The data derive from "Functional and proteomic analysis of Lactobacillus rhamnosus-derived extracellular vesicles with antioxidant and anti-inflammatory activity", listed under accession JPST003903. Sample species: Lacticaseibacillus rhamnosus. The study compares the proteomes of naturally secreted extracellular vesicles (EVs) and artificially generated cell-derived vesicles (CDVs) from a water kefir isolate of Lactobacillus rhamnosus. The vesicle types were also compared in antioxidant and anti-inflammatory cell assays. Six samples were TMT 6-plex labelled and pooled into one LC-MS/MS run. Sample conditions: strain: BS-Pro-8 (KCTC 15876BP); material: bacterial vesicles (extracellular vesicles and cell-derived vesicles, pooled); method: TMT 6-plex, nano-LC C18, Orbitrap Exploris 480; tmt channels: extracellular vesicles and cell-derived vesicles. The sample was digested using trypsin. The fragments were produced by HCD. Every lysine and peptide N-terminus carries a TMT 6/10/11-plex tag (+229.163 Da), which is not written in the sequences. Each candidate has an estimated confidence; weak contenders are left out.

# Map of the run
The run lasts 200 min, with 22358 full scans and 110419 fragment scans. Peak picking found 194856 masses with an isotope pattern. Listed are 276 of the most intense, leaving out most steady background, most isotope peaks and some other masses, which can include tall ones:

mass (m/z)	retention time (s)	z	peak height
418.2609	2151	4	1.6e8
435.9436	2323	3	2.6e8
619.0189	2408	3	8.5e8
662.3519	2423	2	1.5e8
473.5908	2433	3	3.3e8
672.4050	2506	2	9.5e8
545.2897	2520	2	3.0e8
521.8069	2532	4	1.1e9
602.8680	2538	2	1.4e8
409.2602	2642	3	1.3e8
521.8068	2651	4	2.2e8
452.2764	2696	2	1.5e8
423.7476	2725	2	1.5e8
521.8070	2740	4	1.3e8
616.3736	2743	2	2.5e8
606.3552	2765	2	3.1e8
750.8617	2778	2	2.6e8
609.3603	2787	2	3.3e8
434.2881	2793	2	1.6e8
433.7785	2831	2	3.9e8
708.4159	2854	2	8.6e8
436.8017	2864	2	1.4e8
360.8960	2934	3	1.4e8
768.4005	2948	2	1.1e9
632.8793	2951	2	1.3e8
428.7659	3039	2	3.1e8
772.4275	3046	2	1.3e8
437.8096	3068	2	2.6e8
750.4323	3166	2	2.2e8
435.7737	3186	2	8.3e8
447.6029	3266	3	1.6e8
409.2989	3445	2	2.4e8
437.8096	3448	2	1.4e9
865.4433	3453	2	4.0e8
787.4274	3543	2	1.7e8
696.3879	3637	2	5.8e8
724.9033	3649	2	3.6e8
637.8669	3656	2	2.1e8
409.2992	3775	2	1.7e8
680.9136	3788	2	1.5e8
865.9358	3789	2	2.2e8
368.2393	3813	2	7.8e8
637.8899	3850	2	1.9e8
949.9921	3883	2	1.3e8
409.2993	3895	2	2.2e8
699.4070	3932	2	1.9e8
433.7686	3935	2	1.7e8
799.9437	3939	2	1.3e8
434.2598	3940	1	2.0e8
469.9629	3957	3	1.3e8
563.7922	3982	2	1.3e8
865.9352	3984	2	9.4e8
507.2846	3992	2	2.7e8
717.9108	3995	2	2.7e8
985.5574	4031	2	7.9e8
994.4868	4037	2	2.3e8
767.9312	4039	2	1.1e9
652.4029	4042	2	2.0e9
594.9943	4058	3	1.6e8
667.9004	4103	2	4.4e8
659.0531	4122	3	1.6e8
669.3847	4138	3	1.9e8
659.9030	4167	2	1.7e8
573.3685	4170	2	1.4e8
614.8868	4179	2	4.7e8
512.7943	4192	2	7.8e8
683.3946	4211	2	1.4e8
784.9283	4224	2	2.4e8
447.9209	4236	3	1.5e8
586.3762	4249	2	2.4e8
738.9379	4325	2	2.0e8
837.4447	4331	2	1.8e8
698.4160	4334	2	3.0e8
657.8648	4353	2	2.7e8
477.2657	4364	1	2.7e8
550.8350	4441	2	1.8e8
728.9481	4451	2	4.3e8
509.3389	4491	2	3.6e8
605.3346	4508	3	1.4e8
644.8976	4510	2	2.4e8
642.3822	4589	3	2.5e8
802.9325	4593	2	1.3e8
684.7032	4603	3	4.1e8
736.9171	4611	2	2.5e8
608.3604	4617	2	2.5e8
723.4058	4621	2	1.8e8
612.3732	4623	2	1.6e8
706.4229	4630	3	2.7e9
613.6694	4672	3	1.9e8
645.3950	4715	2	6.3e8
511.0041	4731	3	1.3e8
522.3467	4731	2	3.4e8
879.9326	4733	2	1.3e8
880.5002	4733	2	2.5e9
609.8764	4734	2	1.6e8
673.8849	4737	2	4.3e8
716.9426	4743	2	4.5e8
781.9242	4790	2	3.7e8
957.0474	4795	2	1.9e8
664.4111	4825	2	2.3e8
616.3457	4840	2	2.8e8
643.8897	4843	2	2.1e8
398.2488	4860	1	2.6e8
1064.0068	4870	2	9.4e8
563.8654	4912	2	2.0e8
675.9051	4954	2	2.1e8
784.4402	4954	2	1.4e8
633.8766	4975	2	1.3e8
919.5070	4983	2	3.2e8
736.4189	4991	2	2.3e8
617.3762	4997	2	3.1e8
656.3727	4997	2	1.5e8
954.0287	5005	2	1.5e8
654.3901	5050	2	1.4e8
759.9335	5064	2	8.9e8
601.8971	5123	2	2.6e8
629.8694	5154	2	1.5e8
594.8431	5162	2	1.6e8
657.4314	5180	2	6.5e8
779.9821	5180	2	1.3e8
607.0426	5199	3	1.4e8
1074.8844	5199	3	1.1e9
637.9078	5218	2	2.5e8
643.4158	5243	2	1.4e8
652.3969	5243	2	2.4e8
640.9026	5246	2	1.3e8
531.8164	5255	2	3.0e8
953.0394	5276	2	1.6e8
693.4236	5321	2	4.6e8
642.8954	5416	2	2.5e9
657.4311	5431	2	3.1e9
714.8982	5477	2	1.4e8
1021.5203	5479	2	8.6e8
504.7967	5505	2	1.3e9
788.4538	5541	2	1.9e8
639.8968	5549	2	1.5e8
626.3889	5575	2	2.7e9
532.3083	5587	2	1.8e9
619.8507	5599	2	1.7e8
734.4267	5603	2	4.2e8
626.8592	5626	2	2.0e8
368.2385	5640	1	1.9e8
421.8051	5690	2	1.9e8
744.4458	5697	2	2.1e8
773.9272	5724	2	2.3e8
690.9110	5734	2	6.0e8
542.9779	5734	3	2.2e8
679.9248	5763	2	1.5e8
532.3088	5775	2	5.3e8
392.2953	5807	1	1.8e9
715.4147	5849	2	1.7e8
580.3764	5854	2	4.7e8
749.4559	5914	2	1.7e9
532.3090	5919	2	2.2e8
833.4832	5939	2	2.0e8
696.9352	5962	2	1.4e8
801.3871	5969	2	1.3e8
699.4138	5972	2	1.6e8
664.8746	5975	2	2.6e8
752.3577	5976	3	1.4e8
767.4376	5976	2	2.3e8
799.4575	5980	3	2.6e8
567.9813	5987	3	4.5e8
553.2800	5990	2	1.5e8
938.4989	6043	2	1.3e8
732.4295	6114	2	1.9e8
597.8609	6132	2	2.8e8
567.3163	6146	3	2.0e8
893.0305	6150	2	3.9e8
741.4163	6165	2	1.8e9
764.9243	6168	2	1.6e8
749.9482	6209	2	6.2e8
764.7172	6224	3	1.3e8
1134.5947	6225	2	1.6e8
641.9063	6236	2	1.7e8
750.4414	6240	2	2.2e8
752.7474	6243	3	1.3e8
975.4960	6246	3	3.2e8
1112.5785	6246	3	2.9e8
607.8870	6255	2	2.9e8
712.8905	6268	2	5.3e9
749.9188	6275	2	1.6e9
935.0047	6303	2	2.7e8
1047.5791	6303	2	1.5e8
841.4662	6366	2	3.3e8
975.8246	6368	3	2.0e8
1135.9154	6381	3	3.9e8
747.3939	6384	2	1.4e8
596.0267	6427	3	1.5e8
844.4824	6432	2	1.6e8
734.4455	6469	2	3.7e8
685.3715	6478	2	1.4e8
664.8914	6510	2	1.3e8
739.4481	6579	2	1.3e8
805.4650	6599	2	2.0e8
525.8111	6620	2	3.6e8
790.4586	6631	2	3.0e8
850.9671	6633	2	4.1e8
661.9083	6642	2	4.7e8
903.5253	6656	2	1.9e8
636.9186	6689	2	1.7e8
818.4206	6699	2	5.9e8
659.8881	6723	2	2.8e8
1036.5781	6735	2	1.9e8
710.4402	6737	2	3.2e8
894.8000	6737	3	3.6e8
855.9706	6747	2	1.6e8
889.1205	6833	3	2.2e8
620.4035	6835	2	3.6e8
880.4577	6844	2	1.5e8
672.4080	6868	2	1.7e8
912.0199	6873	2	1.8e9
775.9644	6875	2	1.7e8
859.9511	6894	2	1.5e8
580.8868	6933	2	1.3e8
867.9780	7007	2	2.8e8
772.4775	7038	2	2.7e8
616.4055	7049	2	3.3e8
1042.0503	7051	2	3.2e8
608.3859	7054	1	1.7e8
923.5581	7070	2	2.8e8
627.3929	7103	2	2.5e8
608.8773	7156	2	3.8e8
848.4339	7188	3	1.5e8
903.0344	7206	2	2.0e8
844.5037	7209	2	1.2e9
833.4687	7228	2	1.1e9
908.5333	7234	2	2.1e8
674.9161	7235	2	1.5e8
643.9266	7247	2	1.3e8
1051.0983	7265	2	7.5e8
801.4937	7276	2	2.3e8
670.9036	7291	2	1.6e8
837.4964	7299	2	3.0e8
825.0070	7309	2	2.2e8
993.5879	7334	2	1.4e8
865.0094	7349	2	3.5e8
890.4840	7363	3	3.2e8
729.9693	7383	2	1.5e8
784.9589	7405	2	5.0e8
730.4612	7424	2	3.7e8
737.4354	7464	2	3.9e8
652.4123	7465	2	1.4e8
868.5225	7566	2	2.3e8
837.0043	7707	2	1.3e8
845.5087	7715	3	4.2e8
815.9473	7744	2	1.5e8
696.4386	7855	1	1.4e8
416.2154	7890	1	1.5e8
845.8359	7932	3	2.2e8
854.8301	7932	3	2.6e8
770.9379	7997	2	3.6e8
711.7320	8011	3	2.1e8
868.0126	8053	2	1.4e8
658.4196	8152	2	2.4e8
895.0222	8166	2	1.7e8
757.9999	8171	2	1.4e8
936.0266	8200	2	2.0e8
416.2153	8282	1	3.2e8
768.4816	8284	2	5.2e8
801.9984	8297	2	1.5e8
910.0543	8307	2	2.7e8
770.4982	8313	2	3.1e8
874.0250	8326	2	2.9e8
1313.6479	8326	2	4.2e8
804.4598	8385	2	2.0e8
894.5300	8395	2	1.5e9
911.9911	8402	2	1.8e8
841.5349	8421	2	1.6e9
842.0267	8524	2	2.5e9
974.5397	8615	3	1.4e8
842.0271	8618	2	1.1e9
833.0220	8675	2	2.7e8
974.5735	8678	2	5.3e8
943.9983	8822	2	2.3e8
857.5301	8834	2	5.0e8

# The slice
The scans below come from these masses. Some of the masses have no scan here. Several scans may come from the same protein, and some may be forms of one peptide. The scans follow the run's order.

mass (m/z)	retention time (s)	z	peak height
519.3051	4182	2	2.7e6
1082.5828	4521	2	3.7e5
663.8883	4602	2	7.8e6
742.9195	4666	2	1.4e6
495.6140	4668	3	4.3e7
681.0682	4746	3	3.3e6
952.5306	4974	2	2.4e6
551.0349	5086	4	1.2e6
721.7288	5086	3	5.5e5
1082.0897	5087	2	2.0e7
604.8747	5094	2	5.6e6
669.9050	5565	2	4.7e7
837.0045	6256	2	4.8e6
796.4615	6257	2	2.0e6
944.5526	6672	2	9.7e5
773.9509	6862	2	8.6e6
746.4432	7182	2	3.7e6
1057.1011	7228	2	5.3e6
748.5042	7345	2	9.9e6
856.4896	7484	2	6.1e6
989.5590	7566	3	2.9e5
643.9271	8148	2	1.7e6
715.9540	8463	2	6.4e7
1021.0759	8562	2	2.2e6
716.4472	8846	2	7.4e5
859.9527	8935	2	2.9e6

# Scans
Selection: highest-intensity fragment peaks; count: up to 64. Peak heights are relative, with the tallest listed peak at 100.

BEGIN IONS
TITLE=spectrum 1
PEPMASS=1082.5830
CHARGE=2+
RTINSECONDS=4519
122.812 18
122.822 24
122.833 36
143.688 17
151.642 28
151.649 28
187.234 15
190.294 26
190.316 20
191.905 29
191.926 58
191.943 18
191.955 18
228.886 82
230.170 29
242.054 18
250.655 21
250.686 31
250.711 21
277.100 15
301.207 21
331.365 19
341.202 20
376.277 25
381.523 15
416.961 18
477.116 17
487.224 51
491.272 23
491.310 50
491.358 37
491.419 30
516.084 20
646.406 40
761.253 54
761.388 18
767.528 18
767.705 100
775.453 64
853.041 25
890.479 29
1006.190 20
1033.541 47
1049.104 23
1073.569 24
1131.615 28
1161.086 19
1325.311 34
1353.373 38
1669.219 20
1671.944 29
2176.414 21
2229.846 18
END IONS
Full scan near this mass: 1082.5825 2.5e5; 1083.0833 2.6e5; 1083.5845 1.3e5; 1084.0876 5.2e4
Top hit: ATSNTTIDQLN[+0.9840]EAAQK
ID confidence: 60%
Identified fragments: y1 376.277, y4 646.406, y5 775.453, y6 890.479, y8 1131.615, b1 301.207, b8 1033.541, parent-H2O²⁺ 1073.569, whole tag 230.170

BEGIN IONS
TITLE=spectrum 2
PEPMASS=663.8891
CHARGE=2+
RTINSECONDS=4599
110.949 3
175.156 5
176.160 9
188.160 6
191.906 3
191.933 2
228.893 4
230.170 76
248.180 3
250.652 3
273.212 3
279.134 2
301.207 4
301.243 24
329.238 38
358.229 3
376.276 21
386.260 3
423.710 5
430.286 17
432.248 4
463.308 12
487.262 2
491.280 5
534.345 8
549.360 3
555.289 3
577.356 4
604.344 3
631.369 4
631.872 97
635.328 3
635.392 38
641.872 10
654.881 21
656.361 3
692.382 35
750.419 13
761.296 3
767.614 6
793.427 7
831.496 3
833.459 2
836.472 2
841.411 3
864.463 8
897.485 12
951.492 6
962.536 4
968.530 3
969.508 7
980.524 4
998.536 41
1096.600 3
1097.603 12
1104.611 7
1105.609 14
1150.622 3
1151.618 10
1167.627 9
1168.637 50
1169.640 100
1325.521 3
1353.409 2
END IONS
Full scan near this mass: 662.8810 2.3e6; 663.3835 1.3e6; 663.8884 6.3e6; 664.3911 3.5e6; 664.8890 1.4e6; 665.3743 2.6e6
Top hit: VTFDTASK
ID confidence: 99%
Identified fragments: y1 376.276, y2 463.308, y3 534.345, y4 635.392, y5 750.419, y6 897.485, y7 998.536, b1 329.238, b2 430.286, b3 577.356, b4 692.382, b5 793.427, b6 864.463, b7 951.492, y7-H2O 980.524, a1 301.243, a3 549.360, a6 836.472, parent-H2O²⁺ 654.881, whole tag 230.170

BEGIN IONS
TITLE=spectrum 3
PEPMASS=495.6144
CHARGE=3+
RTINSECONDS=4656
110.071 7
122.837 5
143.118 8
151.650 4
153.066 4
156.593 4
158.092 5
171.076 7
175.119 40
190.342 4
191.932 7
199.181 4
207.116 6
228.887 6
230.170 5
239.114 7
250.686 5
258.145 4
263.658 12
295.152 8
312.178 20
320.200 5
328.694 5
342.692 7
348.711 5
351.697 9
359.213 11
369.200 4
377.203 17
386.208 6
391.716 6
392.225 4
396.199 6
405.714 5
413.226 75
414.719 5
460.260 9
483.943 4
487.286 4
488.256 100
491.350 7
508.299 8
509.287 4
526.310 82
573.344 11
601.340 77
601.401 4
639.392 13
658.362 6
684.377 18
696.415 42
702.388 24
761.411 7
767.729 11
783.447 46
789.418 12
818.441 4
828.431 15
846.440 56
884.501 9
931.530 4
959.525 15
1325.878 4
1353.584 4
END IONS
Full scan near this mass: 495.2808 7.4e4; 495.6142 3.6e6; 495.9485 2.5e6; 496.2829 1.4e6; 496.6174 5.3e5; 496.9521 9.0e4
Top hit: EELTSGLLTHR
ID confidence: 99%
Identified fragments: y1 175.119, y2 312.178, y2²⁺ 156.593, y3 413.226, y3²⁺ 207.116, y4 526.310, y4²⁺ 263.658, y5 639.392, y5²⁺ 320.200, y6 696.415, y6²⁺ 348.711, y7 783.447, y7²⁺ 392.225, y8 884.501, b1 359.213, b2 488.256, b3 601.340, b4 702.388, b5 789.418, b6 846.440, b7 959.525, y1-NH3 158.092, y2-NH3 295.152, y3-NH3 396.199, y4-H2O 508.299, y4-NH3 509.287, b4-H2O 684.377, b6-H2O 828.431, a2 460.260, a3 573.344, a6 818.441, a7 931.530, internal TH 239.114, internal SGL 258.145, immonium H 110.071, whole tag 230.170

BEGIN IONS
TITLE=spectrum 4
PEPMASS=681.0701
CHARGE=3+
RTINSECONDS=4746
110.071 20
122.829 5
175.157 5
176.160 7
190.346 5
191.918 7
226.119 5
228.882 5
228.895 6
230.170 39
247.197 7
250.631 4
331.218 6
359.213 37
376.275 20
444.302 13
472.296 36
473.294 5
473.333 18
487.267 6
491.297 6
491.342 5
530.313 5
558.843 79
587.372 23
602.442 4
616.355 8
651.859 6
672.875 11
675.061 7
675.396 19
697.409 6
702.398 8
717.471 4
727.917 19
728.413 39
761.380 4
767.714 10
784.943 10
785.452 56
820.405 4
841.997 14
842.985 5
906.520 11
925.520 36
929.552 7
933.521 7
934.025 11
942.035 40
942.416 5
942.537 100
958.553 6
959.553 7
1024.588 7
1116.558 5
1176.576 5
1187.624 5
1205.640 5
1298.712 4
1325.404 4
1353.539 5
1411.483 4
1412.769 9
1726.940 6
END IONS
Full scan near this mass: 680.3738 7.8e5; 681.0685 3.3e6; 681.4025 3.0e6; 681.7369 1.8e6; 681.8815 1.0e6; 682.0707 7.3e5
Top hit: ELPQIDGKDNPK
ID confidence: 99%
Identified fragments: y1 376.275, y2 473.333, y3 587.372, y4 702.398, y6²⁺ 558.843, y7²⁺ 616.355, y10²⁺ 785.452, y11²⁺ 841.997, b1 359.213, b2 472.296, b4 697.409, b6 925.520, b9²⁺ 727.917, b10²⁺ 784.943, y9-NH3²⁺ 728.413, a1 331.218, a2 444.302, parent-H2O³⁺ 675.061, parent-NH3³⁺ 675.396, internal PQ 226.119, internal KD 473.294, internal DGK 530.313, whole tag 230.170

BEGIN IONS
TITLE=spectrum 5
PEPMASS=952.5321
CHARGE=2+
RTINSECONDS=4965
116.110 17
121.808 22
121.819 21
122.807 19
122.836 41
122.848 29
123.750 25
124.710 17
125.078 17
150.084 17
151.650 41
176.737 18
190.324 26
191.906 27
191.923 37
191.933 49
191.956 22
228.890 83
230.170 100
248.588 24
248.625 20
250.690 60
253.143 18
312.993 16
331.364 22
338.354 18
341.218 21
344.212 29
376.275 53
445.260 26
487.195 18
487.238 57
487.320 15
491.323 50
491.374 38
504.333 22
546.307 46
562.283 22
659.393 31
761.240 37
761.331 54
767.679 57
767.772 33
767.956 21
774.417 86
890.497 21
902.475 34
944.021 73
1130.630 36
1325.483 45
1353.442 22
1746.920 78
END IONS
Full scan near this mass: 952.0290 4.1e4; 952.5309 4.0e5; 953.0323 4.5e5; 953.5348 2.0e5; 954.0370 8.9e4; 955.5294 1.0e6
Top hit: NTTIDQLNEAAQK
ID confidence: 99%
Identified fragments: y1 376.275, y2 504.333, y8 1130.630, b1 344.212, b2 445.260, b3 546.307, b4 659.393, b5 774.417, b6 902.475, parent-NH3²⁺ 944.021, whole tag 230.170

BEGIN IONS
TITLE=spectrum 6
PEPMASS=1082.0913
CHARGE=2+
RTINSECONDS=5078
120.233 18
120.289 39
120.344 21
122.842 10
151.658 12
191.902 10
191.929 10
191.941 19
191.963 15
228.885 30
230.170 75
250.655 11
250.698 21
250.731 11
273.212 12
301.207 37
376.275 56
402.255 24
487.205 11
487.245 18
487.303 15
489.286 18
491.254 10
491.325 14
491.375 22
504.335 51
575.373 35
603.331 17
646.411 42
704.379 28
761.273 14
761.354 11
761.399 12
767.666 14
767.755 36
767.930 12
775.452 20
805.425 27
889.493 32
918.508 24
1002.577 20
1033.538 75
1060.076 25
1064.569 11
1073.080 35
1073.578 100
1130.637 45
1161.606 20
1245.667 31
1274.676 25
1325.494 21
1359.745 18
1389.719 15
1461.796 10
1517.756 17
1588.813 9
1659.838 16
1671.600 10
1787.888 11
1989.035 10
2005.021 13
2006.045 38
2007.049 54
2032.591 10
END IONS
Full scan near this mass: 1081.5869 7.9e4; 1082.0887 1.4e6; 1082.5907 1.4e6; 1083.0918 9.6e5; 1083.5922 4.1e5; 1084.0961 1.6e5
Compared with scan 5, the neutral mass is about 259.12 Da heavier. Shared peaks include that scan's y1, y2 and y8. Moved by the same mass: scan 5's b1 to 603.331 (b4 here), b2 to 704.379 (b5 here), b3 to 805.425 (b6 here), b4 to 918.508 (b7 here), b5 to 1033.538 (b8 here).
Top hit: ATSNTTIDQLNEAAQK
ID confidence: 99%
Identified fragments: y1 376.275, y2 504.335, y3 575.373, y4 646.411, y5 775.452, y6 889.493, y7 1002.577, y8 1130.637, y9 1245.667, b1 301.207, b2 402.255, b3 489.286, b4 603.331, b5 704.379, b6 805.425, b7 918.508, b8 1033.538, b10 1274.676, b12 1517.756, b13 1588.813, b14 1659.838, b15 1787.888, y2-NH3 487.303, a1 273.212, parent-H2O²⁺ 1073.080, parent-NH3²⁺ 1073.578, whole tag 230.170

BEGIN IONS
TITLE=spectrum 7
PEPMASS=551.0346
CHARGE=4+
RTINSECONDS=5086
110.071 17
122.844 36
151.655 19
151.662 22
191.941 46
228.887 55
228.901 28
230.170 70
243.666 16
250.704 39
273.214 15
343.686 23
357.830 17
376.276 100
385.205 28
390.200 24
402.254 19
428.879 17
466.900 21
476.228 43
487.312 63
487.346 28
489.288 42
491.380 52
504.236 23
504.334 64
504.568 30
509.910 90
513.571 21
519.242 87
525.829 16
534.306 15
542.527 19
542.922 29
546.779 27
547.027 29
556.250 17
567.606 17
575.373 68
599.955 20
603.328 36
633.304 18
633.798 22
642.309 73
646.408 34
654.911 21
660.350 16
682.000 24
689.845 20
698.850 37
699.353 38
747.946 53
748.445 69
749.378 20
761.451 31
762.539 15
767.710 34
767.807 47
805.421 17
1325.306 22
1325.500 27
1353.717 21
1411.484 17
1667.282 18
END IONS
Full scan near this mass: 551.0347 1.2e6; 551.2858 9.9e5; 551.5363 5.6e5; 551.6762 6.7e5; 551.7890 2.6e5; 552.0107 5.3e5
Compared with scan 6, this peptide measures about 37.94 Da heavier. Shared peaks include that scan's b2, b3, b4, b6, y1, y2, y3 and y4.
Top hit: ATSNTTIDQLNEAAQK plus a calcium ion in place of two protons (+37.947 Da), site not determined
ID confidence: 90%
Identified fragments: y1 376.276, y2 504.334, y3 575.373, y4 646.408, y9²⁺ 642.309, y10²⁺ 698.850, y11²⁺ 749.378, b2 402.254, b3 489.288, b4 603.328, b6 805.421, y2-NH3 487.312, y9-H2O²⁺ 633.304, y9-NH3²⁺ 633.798, y10-H2O²⁺ 689.845, a1 273.214, parent-NH3⁴⁺ 546.779, whole tag 230.170, parent-NH3⁴⁺ iso1 547.027, y10²⁺ iso1 699.353

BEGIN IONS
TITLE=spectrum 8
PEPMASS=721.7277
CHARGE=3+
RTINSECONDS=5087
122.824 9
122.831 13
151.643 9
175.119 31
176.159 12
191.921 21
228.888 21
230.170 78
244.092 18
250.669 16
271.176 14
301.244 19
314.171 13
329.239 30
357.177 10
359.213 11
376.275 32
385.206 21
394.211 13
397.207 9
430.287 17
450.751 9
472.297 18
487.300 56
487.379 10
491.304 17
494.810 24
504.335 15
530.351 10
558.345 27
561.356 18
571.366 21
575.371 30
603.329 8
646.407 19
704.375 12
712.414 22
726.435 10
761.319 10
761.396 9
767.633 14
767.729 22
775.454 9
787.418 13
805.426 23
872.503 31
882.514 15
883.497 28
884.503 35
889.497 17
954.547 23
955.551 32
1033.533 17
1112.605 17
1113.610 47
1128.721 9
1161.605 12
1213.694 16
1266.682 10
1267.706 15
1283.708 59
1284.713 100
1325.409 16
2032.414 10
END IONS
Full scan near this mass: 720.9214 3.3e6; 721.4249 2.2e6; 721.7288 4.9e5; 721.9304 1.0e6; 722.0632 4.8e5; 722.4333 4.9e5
Same neutral mass as scan 6, at another charge and at about the same time. Shared peaks include that scan's b6, b8, y1, y2, y3, y4, y5 and y6.
Top hit: ATSNTTIDQLNEAAQK
ID confidence: 99%
Identified fragments: y1 376.275, y2 504.335, y3 575.371, y4 646.407, y5 775.454, y6 889.497, b4 603.329, b5 704.375, b6 805.426, b8 1033.533, b9 1161.605, y2-NH3 487.300, y3-NH3 558.345, y8-NH3 1113.610, b6-H2O 787.418, internal IDQ 357.177, whole tag 230.170

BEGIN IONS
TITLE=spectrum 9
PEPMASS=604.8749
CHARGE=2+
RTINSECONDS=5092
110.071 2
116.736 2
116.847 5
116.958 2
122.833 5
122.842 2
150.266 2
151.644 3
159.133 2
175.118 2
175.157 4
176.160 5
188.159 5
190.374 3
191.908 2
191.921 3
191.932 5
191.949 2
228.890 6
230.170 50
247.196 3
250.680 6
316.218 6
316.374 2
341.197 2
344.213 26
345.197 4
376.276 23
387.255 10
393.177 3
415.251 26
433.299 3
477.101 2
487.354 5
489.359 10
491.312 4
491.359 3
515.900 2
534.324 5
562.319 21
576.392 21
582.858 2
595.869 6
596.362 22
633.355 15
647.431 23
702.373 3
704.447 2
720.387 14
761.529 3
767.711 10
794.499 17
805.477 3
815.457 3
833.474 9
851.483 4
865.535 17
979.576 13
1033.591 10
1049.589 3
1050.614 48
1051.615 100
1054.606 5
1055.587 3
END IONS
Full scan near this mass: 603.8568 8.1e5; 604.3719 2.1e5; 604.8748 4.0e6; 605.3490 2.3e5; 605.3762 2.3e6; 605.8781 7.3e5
Top hit: NAFASLK
ID confidence: 99%
Identified fragments: y1 376.276, y2 489.359, y3 576.392, y4 647.431, y5 794.499, y6 865.535, b1 344.213, b2 415.251, b3 562.319, b4 633.355, b5 720.387, b6 833.474, b5-H2O 702.373, b6-H2O 815.457, a1 316.218, a2 387.255, a3 534.324, a6 805.477, parent-H2O²⁺ 595.869, parent-NH3²⁺ 596.362, whole tag 230.170

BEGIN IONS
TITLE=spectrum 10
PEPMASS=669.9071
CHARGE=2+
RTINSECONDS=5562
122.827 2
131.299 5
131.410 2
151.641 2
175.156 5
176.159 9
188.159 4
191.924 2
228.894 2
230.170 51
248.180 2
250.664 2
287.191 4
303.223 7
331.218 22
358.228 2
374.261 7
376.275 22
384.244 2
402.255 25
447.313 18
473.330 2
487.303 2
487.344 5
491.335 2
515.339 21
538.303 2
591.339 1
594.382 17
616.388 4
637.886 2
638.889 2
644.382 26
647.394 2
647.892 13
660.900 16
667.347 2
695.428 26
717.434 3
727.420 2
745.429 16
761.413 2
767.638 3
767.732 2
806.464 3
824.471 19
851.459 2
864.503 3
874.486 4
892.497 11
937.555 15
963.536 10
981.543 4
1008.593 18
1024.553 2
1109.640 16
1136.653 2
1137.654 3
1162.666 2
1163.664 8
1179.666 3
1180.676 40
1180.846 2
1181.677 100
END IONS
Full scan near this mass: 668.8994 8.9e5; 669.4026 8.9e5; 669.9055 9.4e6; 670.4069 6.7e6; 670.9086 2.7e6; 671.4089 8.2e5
Top hit: TALETFAK
ID confidence: 99%
Identified fragments: y1 376.275, y2 447.313, y3 594.382, y4 695.428, y5 824.471, y6 937.555, y7 1008.593, b1 331.218, b2 402.255, b3 515.339, b4 644.382, b5 745.429, b6 892.497, b7 963.536, y5-H2O 806.464, b2-H2O 384.244, b5-H2O 727.420, b6-H2O 874.486, a1 303.223, a2 374.261, a3 487.344, a4 616.388, a5 717.434, a6 864.503, parent-H2O²⁺ 660.900, whole tag 230.170

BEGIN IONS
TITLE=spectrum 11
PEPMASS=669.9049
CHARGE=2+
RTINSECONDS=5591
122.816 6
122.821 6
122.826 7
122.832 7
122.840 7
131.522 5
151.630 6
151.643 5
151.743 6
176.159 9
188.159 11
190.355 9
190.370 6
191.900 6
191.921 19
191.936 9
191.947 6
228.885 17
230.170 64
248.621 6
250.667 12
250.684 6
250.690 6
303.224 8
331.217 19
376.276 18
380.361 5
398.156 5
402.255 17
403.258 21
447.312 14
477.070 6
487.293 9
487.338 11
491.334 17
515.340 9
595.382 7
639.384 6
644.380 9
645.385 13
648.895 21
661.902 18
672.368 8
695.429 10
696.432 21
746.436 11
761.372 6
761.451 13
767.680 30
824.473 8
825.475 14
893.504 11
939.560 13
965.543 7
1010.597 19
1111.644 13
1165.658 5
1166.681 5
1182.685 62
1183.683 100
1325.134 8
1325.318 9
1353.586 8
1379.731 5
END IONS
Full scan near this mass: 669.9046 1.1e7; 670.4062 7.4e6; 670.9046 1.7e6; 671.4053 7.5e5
The same precursor as scan 10 and at about the same time. The peaks in common include that scan's b1, b2, b3, b4, y1, y2, y4 and y5.
Top hit: TALETFAK
ID confidence: 90%
Identified fragments: y1 376.276, y2 447.312, y4 695.429, y5 824.473, b1 331.217, b2 402.255, b3 515.340, b4 644.380, a1 303.224, whole tag 230.170

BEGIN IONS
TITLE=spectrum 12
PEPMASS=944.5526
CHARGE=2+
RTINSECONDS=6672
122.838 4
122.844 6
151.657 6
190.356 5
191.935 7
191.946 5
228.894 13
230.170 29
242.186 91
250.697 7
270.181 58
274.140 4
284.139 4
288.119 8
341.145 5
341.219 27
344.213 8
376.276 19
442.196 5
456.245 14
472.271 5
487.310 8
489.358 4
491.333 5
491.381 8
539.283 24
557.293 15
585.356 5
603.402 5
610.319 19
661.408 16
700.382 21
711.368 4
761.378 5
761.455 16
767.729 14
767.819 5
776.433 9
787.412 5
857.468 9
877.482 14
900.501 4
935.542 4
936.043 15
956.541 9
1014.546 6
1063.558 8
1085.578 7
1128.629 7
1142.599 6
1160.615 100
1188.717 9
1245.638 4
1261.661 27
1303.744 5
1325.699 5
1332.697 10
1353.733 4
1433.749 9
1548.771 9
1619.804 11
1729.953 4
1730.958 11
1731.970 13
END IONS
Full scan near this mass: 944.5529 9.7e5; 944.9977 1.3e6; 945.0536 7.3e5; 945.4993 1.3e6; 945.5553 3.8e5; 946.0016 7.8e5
Top hit: NQIDSLNLSANIK
ID confidence: 90%
Identified fragments: y1 376.276, y2 489.358, y3 603.402, y9 1188.717, y10 1303.744, b1 344.213, b2 472.271, b3 585.356, b4 700.382, b5 787.412, b6 900.501, b7 1014.546, parent-H2O²⁺ 935.542, parent-NH3²⁺ 936.043, whole tag 230.170

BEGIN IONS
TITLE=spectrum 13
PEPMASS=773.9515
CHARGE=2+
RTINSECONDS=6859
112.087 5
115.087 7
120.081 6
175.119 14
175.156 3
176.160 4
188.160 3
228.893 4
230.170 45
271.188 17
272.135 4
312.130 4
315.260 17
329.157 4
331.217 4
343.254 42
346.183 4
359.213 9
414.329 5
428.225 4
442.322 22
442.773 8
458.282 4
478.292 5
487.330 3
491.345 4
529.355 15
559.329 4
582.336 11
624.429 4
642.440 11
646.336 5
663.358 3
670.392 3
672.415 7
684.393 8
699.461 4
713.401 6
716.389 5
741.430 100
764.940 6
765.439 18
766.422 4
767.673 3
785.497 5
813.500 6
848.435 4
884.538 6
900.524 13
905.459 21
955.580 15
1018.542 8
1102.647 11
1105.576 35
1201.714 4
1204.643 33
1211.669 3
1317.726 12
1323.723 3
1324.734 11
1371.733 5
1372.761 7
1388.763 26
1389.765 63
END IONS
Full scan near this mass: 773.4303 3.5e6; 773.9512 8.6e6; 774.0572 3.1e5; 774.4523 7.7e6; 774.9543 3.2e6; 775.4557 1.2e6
Top hit: LVSIGNAAFVGNR
ID confidence: 99%
Identified fragments: y1 175.119, y3 346.183, y6 663.358, y8 848.435, y9 905.459, y10 1018.542, y11 1105.576, y12 1204.643, b1 343.254, b2 442.322, b3 529.355, b4 642.440, b5 699.461, b6 813.500, b7 884.538, b8 955.580, b9 1102.647, b10 1201.714, y2-NH3 272.135, y3-NH3 329.157, y4-NH3 428.225, y6-NH3 646.336, b4-H2O 624.429, a1 315.260, a2 414.329, parent-H2O²⁺ 764.940, parent-NH3²⁺ 765.439, immonium R-NH3 112.087, immonium F 120.081, whole tag 230.170

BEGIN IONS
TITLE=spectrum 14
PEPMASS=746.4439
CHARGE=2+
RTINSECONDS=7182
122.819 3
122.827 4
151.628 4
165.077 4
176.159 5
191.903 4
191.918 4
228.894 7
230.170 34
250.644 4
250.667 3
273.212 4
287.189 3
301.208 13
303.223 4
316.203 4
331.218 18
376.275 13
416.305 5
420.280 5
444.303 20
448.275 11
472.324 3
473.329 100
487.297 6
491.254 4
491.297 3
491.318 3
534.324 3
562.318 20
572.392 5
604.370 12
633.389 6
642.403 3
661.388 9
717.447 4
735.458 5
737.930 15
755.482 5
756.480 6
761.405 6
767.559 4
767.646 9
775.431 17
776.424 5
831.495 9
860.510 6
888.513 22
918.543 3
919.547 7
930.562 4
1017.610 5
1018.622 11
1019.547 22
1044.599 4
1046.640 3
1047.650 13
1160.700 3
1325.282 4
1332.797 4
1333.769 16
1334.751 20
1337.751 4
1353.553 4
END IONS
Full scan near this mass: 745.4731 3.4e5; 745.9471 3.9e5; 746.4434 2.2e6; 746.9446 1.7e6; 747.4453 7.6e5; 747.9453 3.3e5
Top hit: AFNVNLMPK
ID confidence: 99%
Identified fragments: y1 376.275, y2 473.329, y3 604.370, y4 717.447, y5 831.495, y6 930.562, y7 1044.599, b1 301.208, b2 448.275, b3 562.318, b4 661.388, b5 775.431, b6 888.513, b7 1019.547, a1 273.212, a2 420.280, a3 534.324, a4 633.389, parent-NH3²⁺ 737.930, whole tag 230.170
Apparently also in the isolation window: TLPTIYVPK, 2+, precursor 745.48. Ions: b2 444.303, y3 572.392, b4 642.403, y4 735.458, b5 755.482, b6 918.543, b7 1017.610, y7 1046.640

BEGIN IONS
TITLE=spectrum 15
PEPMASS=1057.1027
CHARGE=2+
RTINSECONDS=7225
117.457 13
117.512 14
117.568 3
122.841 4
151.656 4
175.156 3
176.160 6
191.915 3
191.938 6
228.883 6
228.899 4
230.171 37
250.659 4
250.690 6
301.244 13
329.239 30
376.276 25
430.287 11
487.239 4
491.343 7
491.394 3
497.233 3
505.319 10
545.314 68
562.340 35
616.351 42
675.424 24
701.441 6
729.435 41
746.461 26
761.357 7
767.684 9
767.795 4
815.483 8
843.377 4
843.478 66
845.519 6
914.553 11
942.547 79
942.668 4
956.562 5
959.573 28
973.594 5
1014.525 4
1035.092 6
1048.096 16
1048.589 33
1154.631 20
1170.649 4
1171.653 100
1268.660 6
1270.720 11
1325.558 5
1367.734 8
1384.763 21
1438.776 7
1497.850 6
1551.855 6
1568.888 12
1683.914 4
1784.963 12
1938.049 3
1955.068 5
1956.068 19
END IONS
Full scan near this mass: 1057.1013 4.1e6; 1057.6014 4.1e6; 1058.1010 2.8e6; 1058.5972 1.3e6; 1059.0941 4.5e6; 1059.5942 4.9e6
Top hit: VTDAINVPDNVALGEK
ID confidence: 99%
Identified fragments: y1 376.276, y2 505.319, y3 562.340, y4 675.424, y5 746.461, y7 959.573, y9 1171.653, y10 1270.720, y11 1384.763, y12 1497.850, y13 1568.888, y14 1683.914, y15 1784.963, b1 329.239, b2 430.287, b3 545.314, b4 616.351, b5 729.435, b6 843.478, b7 942.547, b9 1154.631, b10 1268.660, b11 1367.734, b12 1438.776, b13 1551.855, a1 301.244, a5 701.441, a6 815.483, a7 914.553, parent-H2O²⁺ 1048.096, parent-NH3²⁺ 1048.589, internal PDNVA 497.233, whole tag 230.171

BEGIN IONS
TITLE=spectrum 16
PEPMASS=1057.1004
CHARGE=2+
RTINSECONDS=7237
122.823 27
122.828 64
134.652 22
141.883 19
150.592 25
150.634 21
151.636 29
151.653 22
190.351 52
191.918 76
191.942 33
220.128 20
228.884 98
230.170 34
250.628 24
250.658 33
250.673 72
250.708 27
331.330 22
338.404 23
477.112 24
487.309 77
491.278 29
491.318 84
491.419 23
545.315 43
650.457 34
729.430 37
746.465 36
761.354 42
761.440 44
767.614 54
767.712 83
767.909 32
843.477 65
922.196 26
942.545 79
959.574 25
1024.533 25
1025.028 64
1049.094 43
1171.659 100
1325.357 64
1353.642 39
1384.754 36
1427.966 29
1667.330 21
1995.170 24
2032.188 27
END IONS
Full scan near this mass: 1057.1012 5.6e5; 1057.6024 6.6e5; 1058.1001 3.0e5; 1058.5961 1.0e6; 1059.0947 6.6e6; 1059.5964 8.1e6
The same precursor as scan 15 and at about the same time. The peaks in common include that scan's b3, b5, b6, b7, y5, y7, y9 and y11.
Top hit: VTDAINVPDNVALGEK
ID confidence: 90%
Identified fragments: y5 746.465, y7 959.574, y9 1171.659, y11 1384.754, b3 545.315, b5 729.430, b6 843.477, b7 942.545, y2-H2O 487.309, whole tag 230.170

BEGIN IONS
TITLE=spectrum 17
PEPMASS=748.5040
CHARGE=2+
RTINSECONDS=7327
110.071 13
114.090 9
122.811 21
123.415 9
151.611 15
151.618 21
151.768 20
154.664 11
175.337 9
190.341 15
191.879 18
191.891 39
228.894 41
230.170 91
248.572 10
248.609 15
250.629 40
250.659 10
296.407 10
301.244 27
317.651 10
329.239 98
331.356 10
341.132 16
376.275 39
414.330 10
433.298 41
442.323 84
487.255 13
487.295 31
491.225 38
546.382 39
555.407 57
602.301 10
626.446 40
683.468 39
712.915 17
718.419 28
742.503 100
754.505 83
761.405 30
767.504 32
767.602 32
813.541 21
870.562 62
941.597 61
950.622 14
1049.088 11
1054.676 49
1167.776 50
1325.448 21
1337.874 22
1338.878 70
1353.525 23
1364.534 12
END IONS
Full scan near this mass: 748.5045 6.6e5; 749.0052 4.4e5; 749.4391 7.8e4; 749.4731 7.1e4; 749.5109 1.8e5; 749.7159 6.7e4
Top hit: VIIAGAPVIGK
ID confidence: 99%
Identified fragments: y1 376.275, y2 433.298, y3 546.382, y5 742.503, y6 813.541, y7 870.562, y8 941.597, y9 1054.676, y10 1167.776, b1 329.239, b2 442.323, b3 555.407, b4 626.446, b5 683.468, b6 754.505, b8 950.622, a1 301.244, a2 414.330, whole tag 230.170

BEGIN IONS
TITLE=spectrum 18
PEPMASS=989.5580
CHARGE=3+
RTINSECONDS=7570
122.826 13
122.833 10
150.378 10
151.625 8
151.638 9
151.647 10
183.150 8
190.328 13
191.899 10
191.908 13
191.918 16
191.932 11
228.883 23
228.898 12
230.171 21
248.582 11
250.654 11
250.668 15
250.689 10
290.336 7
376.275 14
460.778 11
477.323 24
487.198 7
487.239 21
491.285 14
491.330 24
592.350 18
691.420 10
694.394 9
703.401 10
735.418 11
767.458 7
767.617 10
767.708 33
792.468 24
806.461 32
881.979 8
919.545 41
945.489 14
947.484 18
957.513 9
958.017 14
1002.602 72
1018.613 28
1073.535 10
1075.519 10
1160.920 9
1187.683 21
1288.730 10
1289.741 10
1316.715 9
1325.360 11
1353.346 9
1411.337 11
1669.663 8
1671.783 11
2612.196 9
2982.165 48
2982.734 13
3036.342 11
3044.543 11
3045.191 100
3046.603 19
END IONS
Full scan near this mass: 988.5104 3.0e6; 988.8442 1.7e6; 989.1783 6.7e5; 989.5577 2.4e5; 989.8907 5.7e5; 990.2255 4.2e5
Top hit: LAASYALVGTQTTTATGQPITVDTK
ID confidence: 99%
Identified fragments: y1 376.275, y2 477.323, y3 592.350, y4 691.420, y5 792.468, y7 1002.602, y9 1187.683, y10 1288.730, b5 735.418, b6 806.461, b7 919.545, b8 1018.613, whole tag 230.171, y10 iso1 1289.741

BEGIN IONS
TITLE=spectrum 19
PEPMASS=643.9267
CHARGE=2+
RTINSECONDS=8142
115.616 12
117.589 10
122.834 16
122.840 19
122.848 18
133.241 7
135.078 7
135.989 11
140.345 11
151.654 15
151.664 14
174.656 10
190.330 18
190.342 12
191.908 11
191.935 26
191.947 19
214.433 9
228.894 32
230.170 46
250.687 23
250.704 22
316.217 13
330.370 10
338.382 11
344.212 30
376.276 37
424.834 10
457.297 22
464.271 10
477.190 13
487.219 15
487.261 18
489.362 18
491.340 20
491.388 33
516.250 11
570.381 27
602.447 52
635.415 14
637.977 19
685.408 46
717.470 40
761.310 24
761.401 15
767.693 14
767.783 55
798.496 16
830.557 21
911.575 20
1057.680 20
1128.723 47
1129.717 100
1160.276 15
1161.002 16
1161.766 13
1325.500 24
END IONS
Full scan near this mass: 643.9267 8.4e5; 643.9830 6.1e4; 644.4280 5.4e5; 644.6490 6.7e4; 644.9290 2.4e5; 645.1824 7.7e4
Top hit: NLLDLLK
ID confidence: 65%
Lower-ranked matches: NLIDILK (35%)
I/L variants: identical fragment masses.
Identified fragments (first sequence): y1 376.276, y2 489.362, y3 602.447, y4 717.470, y5 830.557, b1 344.212, b2 457.297, b3 570.381, b4 685.408, b5 798.496, b6 911.575, a1 316.217, parent-NH3²⁺ 635.415, whole tag 230.170

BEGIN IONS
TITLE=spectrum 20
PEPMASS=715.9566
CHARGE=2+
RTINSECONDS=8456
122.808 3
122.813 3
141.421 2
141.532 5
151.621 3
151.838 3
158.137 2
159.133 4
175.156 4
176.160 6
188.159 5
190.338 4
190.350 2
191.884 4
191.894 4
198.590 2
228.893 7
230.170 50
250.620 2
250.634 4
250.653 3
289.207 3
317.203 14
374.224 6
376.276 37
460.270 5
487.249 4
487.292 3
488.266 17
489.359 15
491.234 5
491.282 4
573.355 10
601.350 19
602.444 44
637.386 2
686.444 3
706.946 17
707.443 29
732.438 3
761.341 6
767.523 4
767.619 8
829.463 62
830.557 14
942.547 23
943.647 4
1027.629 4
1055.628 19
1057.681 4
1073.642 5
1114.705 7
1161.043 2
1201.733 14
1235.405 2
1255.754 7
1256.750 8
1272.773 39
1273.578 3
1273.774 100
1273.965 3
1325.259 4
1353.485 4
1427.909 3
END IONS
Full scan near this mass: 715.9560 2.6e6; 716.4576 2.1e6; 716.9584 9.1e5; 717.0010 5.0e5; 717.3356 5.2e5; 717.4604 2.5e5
Top hit: SGNLLDLLK
ID confidence: 99%
Identified fragments: y1 376.276, y2 489.359, y3 602.444, y5 830.557, y6 943.647, y7 1057.681, y8 1114.705, b1 317.203, b2 374.224, b3 488.266, b4 601.350, b6 829.463, b7 942.547, b8 1055.628, a1 289.207, a3 460.270, a4 573.355, a8 1027.629, parent-H2O²⁺ 706.946, parent-NH3²⁺ 707.443, whole tag 230.170

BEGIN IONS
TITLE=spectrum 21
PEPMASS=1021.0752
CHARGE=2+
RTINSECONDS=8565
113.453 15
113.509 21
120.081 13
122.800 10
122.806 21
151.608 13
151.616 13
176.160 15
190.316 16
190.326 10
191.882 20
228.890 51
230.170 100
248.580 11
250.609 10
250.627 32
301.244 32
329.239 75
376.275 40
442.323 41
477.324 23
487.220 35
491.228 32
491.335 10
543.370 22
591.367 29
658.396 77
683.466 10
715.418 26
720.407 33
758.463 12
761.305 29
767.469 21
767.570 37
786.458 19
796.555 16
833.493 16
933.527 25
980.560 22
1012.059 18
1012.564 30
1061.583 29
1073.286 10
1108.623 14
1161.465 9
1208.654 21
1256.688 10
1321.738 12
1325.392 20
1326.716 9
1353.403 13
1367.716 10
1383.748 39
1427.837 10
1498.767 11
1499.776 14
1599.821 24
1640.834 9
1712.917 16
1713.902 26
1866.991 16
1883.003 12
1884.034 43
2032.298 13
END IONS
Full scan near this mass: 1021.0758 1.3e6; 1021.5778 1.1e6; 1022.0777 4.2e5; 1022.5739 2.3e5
Top hit: VITDGAFQFIENTK
ID confidence: 99%
Identified fragments: y1 376.275, y2 477.324, y3 591.367, y4 720.407, y5 833.493, y6 980.560, y7 1108.623, y9 1326.716, y10 1383.748, y11 1498.767, y12 1599.821, y13 1712.917, b1 329.239, b2 442.323, b3 543.370, b4 658.396, b5 715.418, b6 786.458, b7 933.527, b8 1061.583, b9 1208.654, b10 1321.738, a1 301.244, a6 758.463, parent-H2O²⁺ 1012.059, parent-NH3²⁺ 1012.564, immonium F 120.081, whole tag 230.170, y11 iso1 1499.776

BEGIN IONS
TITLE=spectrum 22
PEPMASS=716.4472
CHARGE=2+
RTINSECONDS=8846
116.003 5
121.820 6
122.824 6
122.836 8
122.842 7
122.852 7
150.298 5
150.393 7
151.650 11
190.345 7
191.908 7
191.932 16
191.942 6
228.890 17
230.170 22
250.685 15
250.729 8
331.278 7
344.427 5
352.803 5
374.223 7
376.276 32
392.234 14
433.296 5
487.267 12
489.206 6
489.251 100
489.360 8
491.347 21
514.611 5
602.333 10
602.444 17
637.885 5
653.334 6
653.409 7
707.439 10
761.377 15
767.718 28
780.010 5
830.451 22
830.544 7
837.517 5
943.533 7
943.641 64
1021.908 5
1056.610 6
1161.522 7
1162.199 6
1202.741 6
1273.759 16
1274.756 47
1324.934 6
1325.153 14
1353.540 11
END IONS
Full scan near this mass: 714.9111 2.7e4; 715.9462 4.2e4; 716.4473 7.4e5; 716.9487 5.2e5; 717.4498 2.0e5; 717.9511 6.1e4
Against scan 20, this peptide measures about 0.98 Da heavier. Shared peaks include scan 20's b2, y1, y2, y3, y5 and y6. Moved by the same mass: scan 20's b3 to 489.251, b4 to 602.333, b6 to 830.451, b7 to 943.533, b8 to 1056.610.
Top hit: SGN[+0.9840]LLDLLK
ID confidence: 99%
Identified fragments: y1 376.276, y2 489.360, y3 602.444, y5 830.544, y6 943.641, b2 374.223, b3 489.251, b4 602.333, b6 830.451, b7 943.533, b8 1056.610, parent-H2O²⁺ 707.439, whole tag 230.170

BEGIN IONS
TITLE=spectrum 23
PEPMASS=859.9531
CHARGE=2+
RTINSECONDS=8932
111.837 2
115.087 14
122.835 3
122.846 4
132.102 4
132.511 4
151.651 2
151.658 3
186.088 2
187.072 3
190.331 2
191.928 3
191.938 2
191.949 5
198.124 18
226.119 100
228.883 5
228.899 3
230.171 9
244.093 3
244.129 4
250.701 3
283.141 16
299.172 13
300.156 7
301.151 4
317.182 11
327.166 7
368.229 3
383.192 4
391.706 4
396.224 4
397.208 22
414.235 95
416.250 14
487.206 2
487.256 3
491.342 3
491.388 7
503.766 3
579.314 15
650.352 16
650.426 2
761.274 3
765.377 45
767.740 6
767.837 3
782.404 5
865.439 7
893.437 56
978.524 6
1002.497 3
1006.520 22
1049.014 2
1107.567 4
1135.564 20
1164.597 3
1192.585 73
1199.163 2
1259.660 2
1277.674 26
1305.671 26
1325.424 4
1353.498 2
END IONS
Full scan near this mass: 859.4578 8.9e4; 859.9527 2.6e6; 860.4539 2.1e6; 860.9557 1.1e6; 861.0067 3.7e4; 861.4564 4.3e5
Top hit: WYADQIEGLPQGL
ID confidence: 99%
Identified fragments: y1 132.102, y3 317.182, y4 414.235, b1 416.250, b2 579.314, b3 650.352, b4 765.377, b5 893.437, b6 1006.520, b7 1135.564, b8 1192.585, b9 1305.671, y3-H2O 299.172, y3-NH3 300.156, y4-H2O 396.224, y4-NH3 397.208, a5 865.439, a6 978.524, a7 1107.567, a8 1164.597, a9 1277.674, internal QG 186.088, internal AD 187.072, internal PQ-CO 198.124, internal PQ 226.119, internal DQ 244.093, internal PQG 283.141, whole tag 230.171

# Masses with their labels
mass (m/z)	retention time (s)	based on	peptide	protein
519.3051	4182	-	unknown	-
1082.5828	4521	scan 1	ATSNTTIDQLN[+0.9840]EAAQK (uncertain)	Uncharacterized protein (A0A0E3CPC0), if the peptide is right
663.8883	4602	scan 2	VTFDTASK	Leucine-rich repeat domain-containing protein (A0AB74I9J8)
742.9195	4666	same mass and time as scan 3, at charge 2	EELTSGLLTHR	Uncharacterized protein (A0A0E3CPC0)
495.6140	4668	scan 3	EELTSGLLTHR	Uncharacterized protein (A0A0E3CPC0)
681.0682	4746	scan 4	ELPQIDGKDNPK	Leucine-rich repeat domain-containing protein (A0AB74I9J8)
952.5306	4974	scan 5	NTTIDQLNEAAQK	Uncharacterized protein (A0A0E3CPC0)
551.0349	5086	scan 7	ATSNTTIDQLNEAAQK plus a calcium ion in place of two protons (+37.947 Da), site not determined	Uncharacterized protein (A0A0E3CPC0)
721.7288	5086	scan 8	ATSNTTIDQLNEAAQK	Uncharacterized protein (A0A0E3CPC0)
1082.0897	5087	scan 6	ATSNTTIDQLNEAAQK	Uncharacterized protein (A0A0E3CPC0)
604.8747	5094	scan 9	NAFASLK	Leucine-rich repeat domain-containing protein (A0AB74I9J8)
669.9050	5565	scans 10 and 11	TALETFAK	Uncharacterized protein (A0A0E3CPC0)
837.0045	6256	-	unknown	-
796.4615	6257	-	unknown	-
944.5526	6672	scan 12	NQIDSLNLSANIK	Leucine-rich repeat domain-containing protein (A0AB74I9J8)
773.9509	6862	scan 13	LVSIGNAAFVGNR	Leucine-rich repeat domain-containing protein (A0AB74I9J8)
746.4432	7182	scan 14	AFNVNLMPK	Leucine-rich repeat domain-containing protein (A0AB74I9J8)
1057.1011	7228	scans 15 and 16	VTDAINVPDNVALGEK	Leucine-rich repeat domain-containing protein (A0AB74I9J8)
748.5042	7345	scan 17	VIIAGAPVIGK	Leucine-rich repeat domain-containing protein (A0AB74I9J8)
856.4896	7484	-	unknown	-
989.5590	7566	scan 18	LAASYALVGTQTTTATGQPITVDTK	Leucine-rich repeat domain-containing protein (A0AB74I9J8)
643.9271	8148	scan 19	NLLDLLK (I or L uncertain)	Uncharacterized protein (A0A0E3CPC0)
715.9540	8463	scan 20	SGNLLDLLK	Uncharacterized protein (A0A0E3CPC0)
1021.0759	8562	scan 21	VITDGAFQFIENTK	Leucine-rich repeat domain-containing protein (A0AB74I9J8)
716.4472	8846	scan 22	SGN[+0.9840]LLDLLK	Uncharacterized protein (A0A0E3CPC0)
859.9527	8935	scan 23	WYADQIEGLPQGL	Uncharacterized protein (A0A0E3CPC0)

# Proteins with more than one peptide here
- Scans 2, 4, 9, 12, 13, 14, 15, 16, 17, 18 and 21: 10 peptides of Leucine-rich repeat domain-containing protein (E6L36_00170, A0AB74I9J8). These scans cover residues 389-395, 439-454, 514-552, 667-679, 764-783, 851-858 and 985-1009 of its 1052 residues.
- Scans 3, 5, 6, 7, 8, 10, 11, 19, 20, 22 and 23: 7 peptides of Uncharacterized protein (BWR10_12865, A0A0E3CPC0). These scans cover residues 2-25, 64-83 and 102-114 of its 114 residues. Scan 1 may belong here too.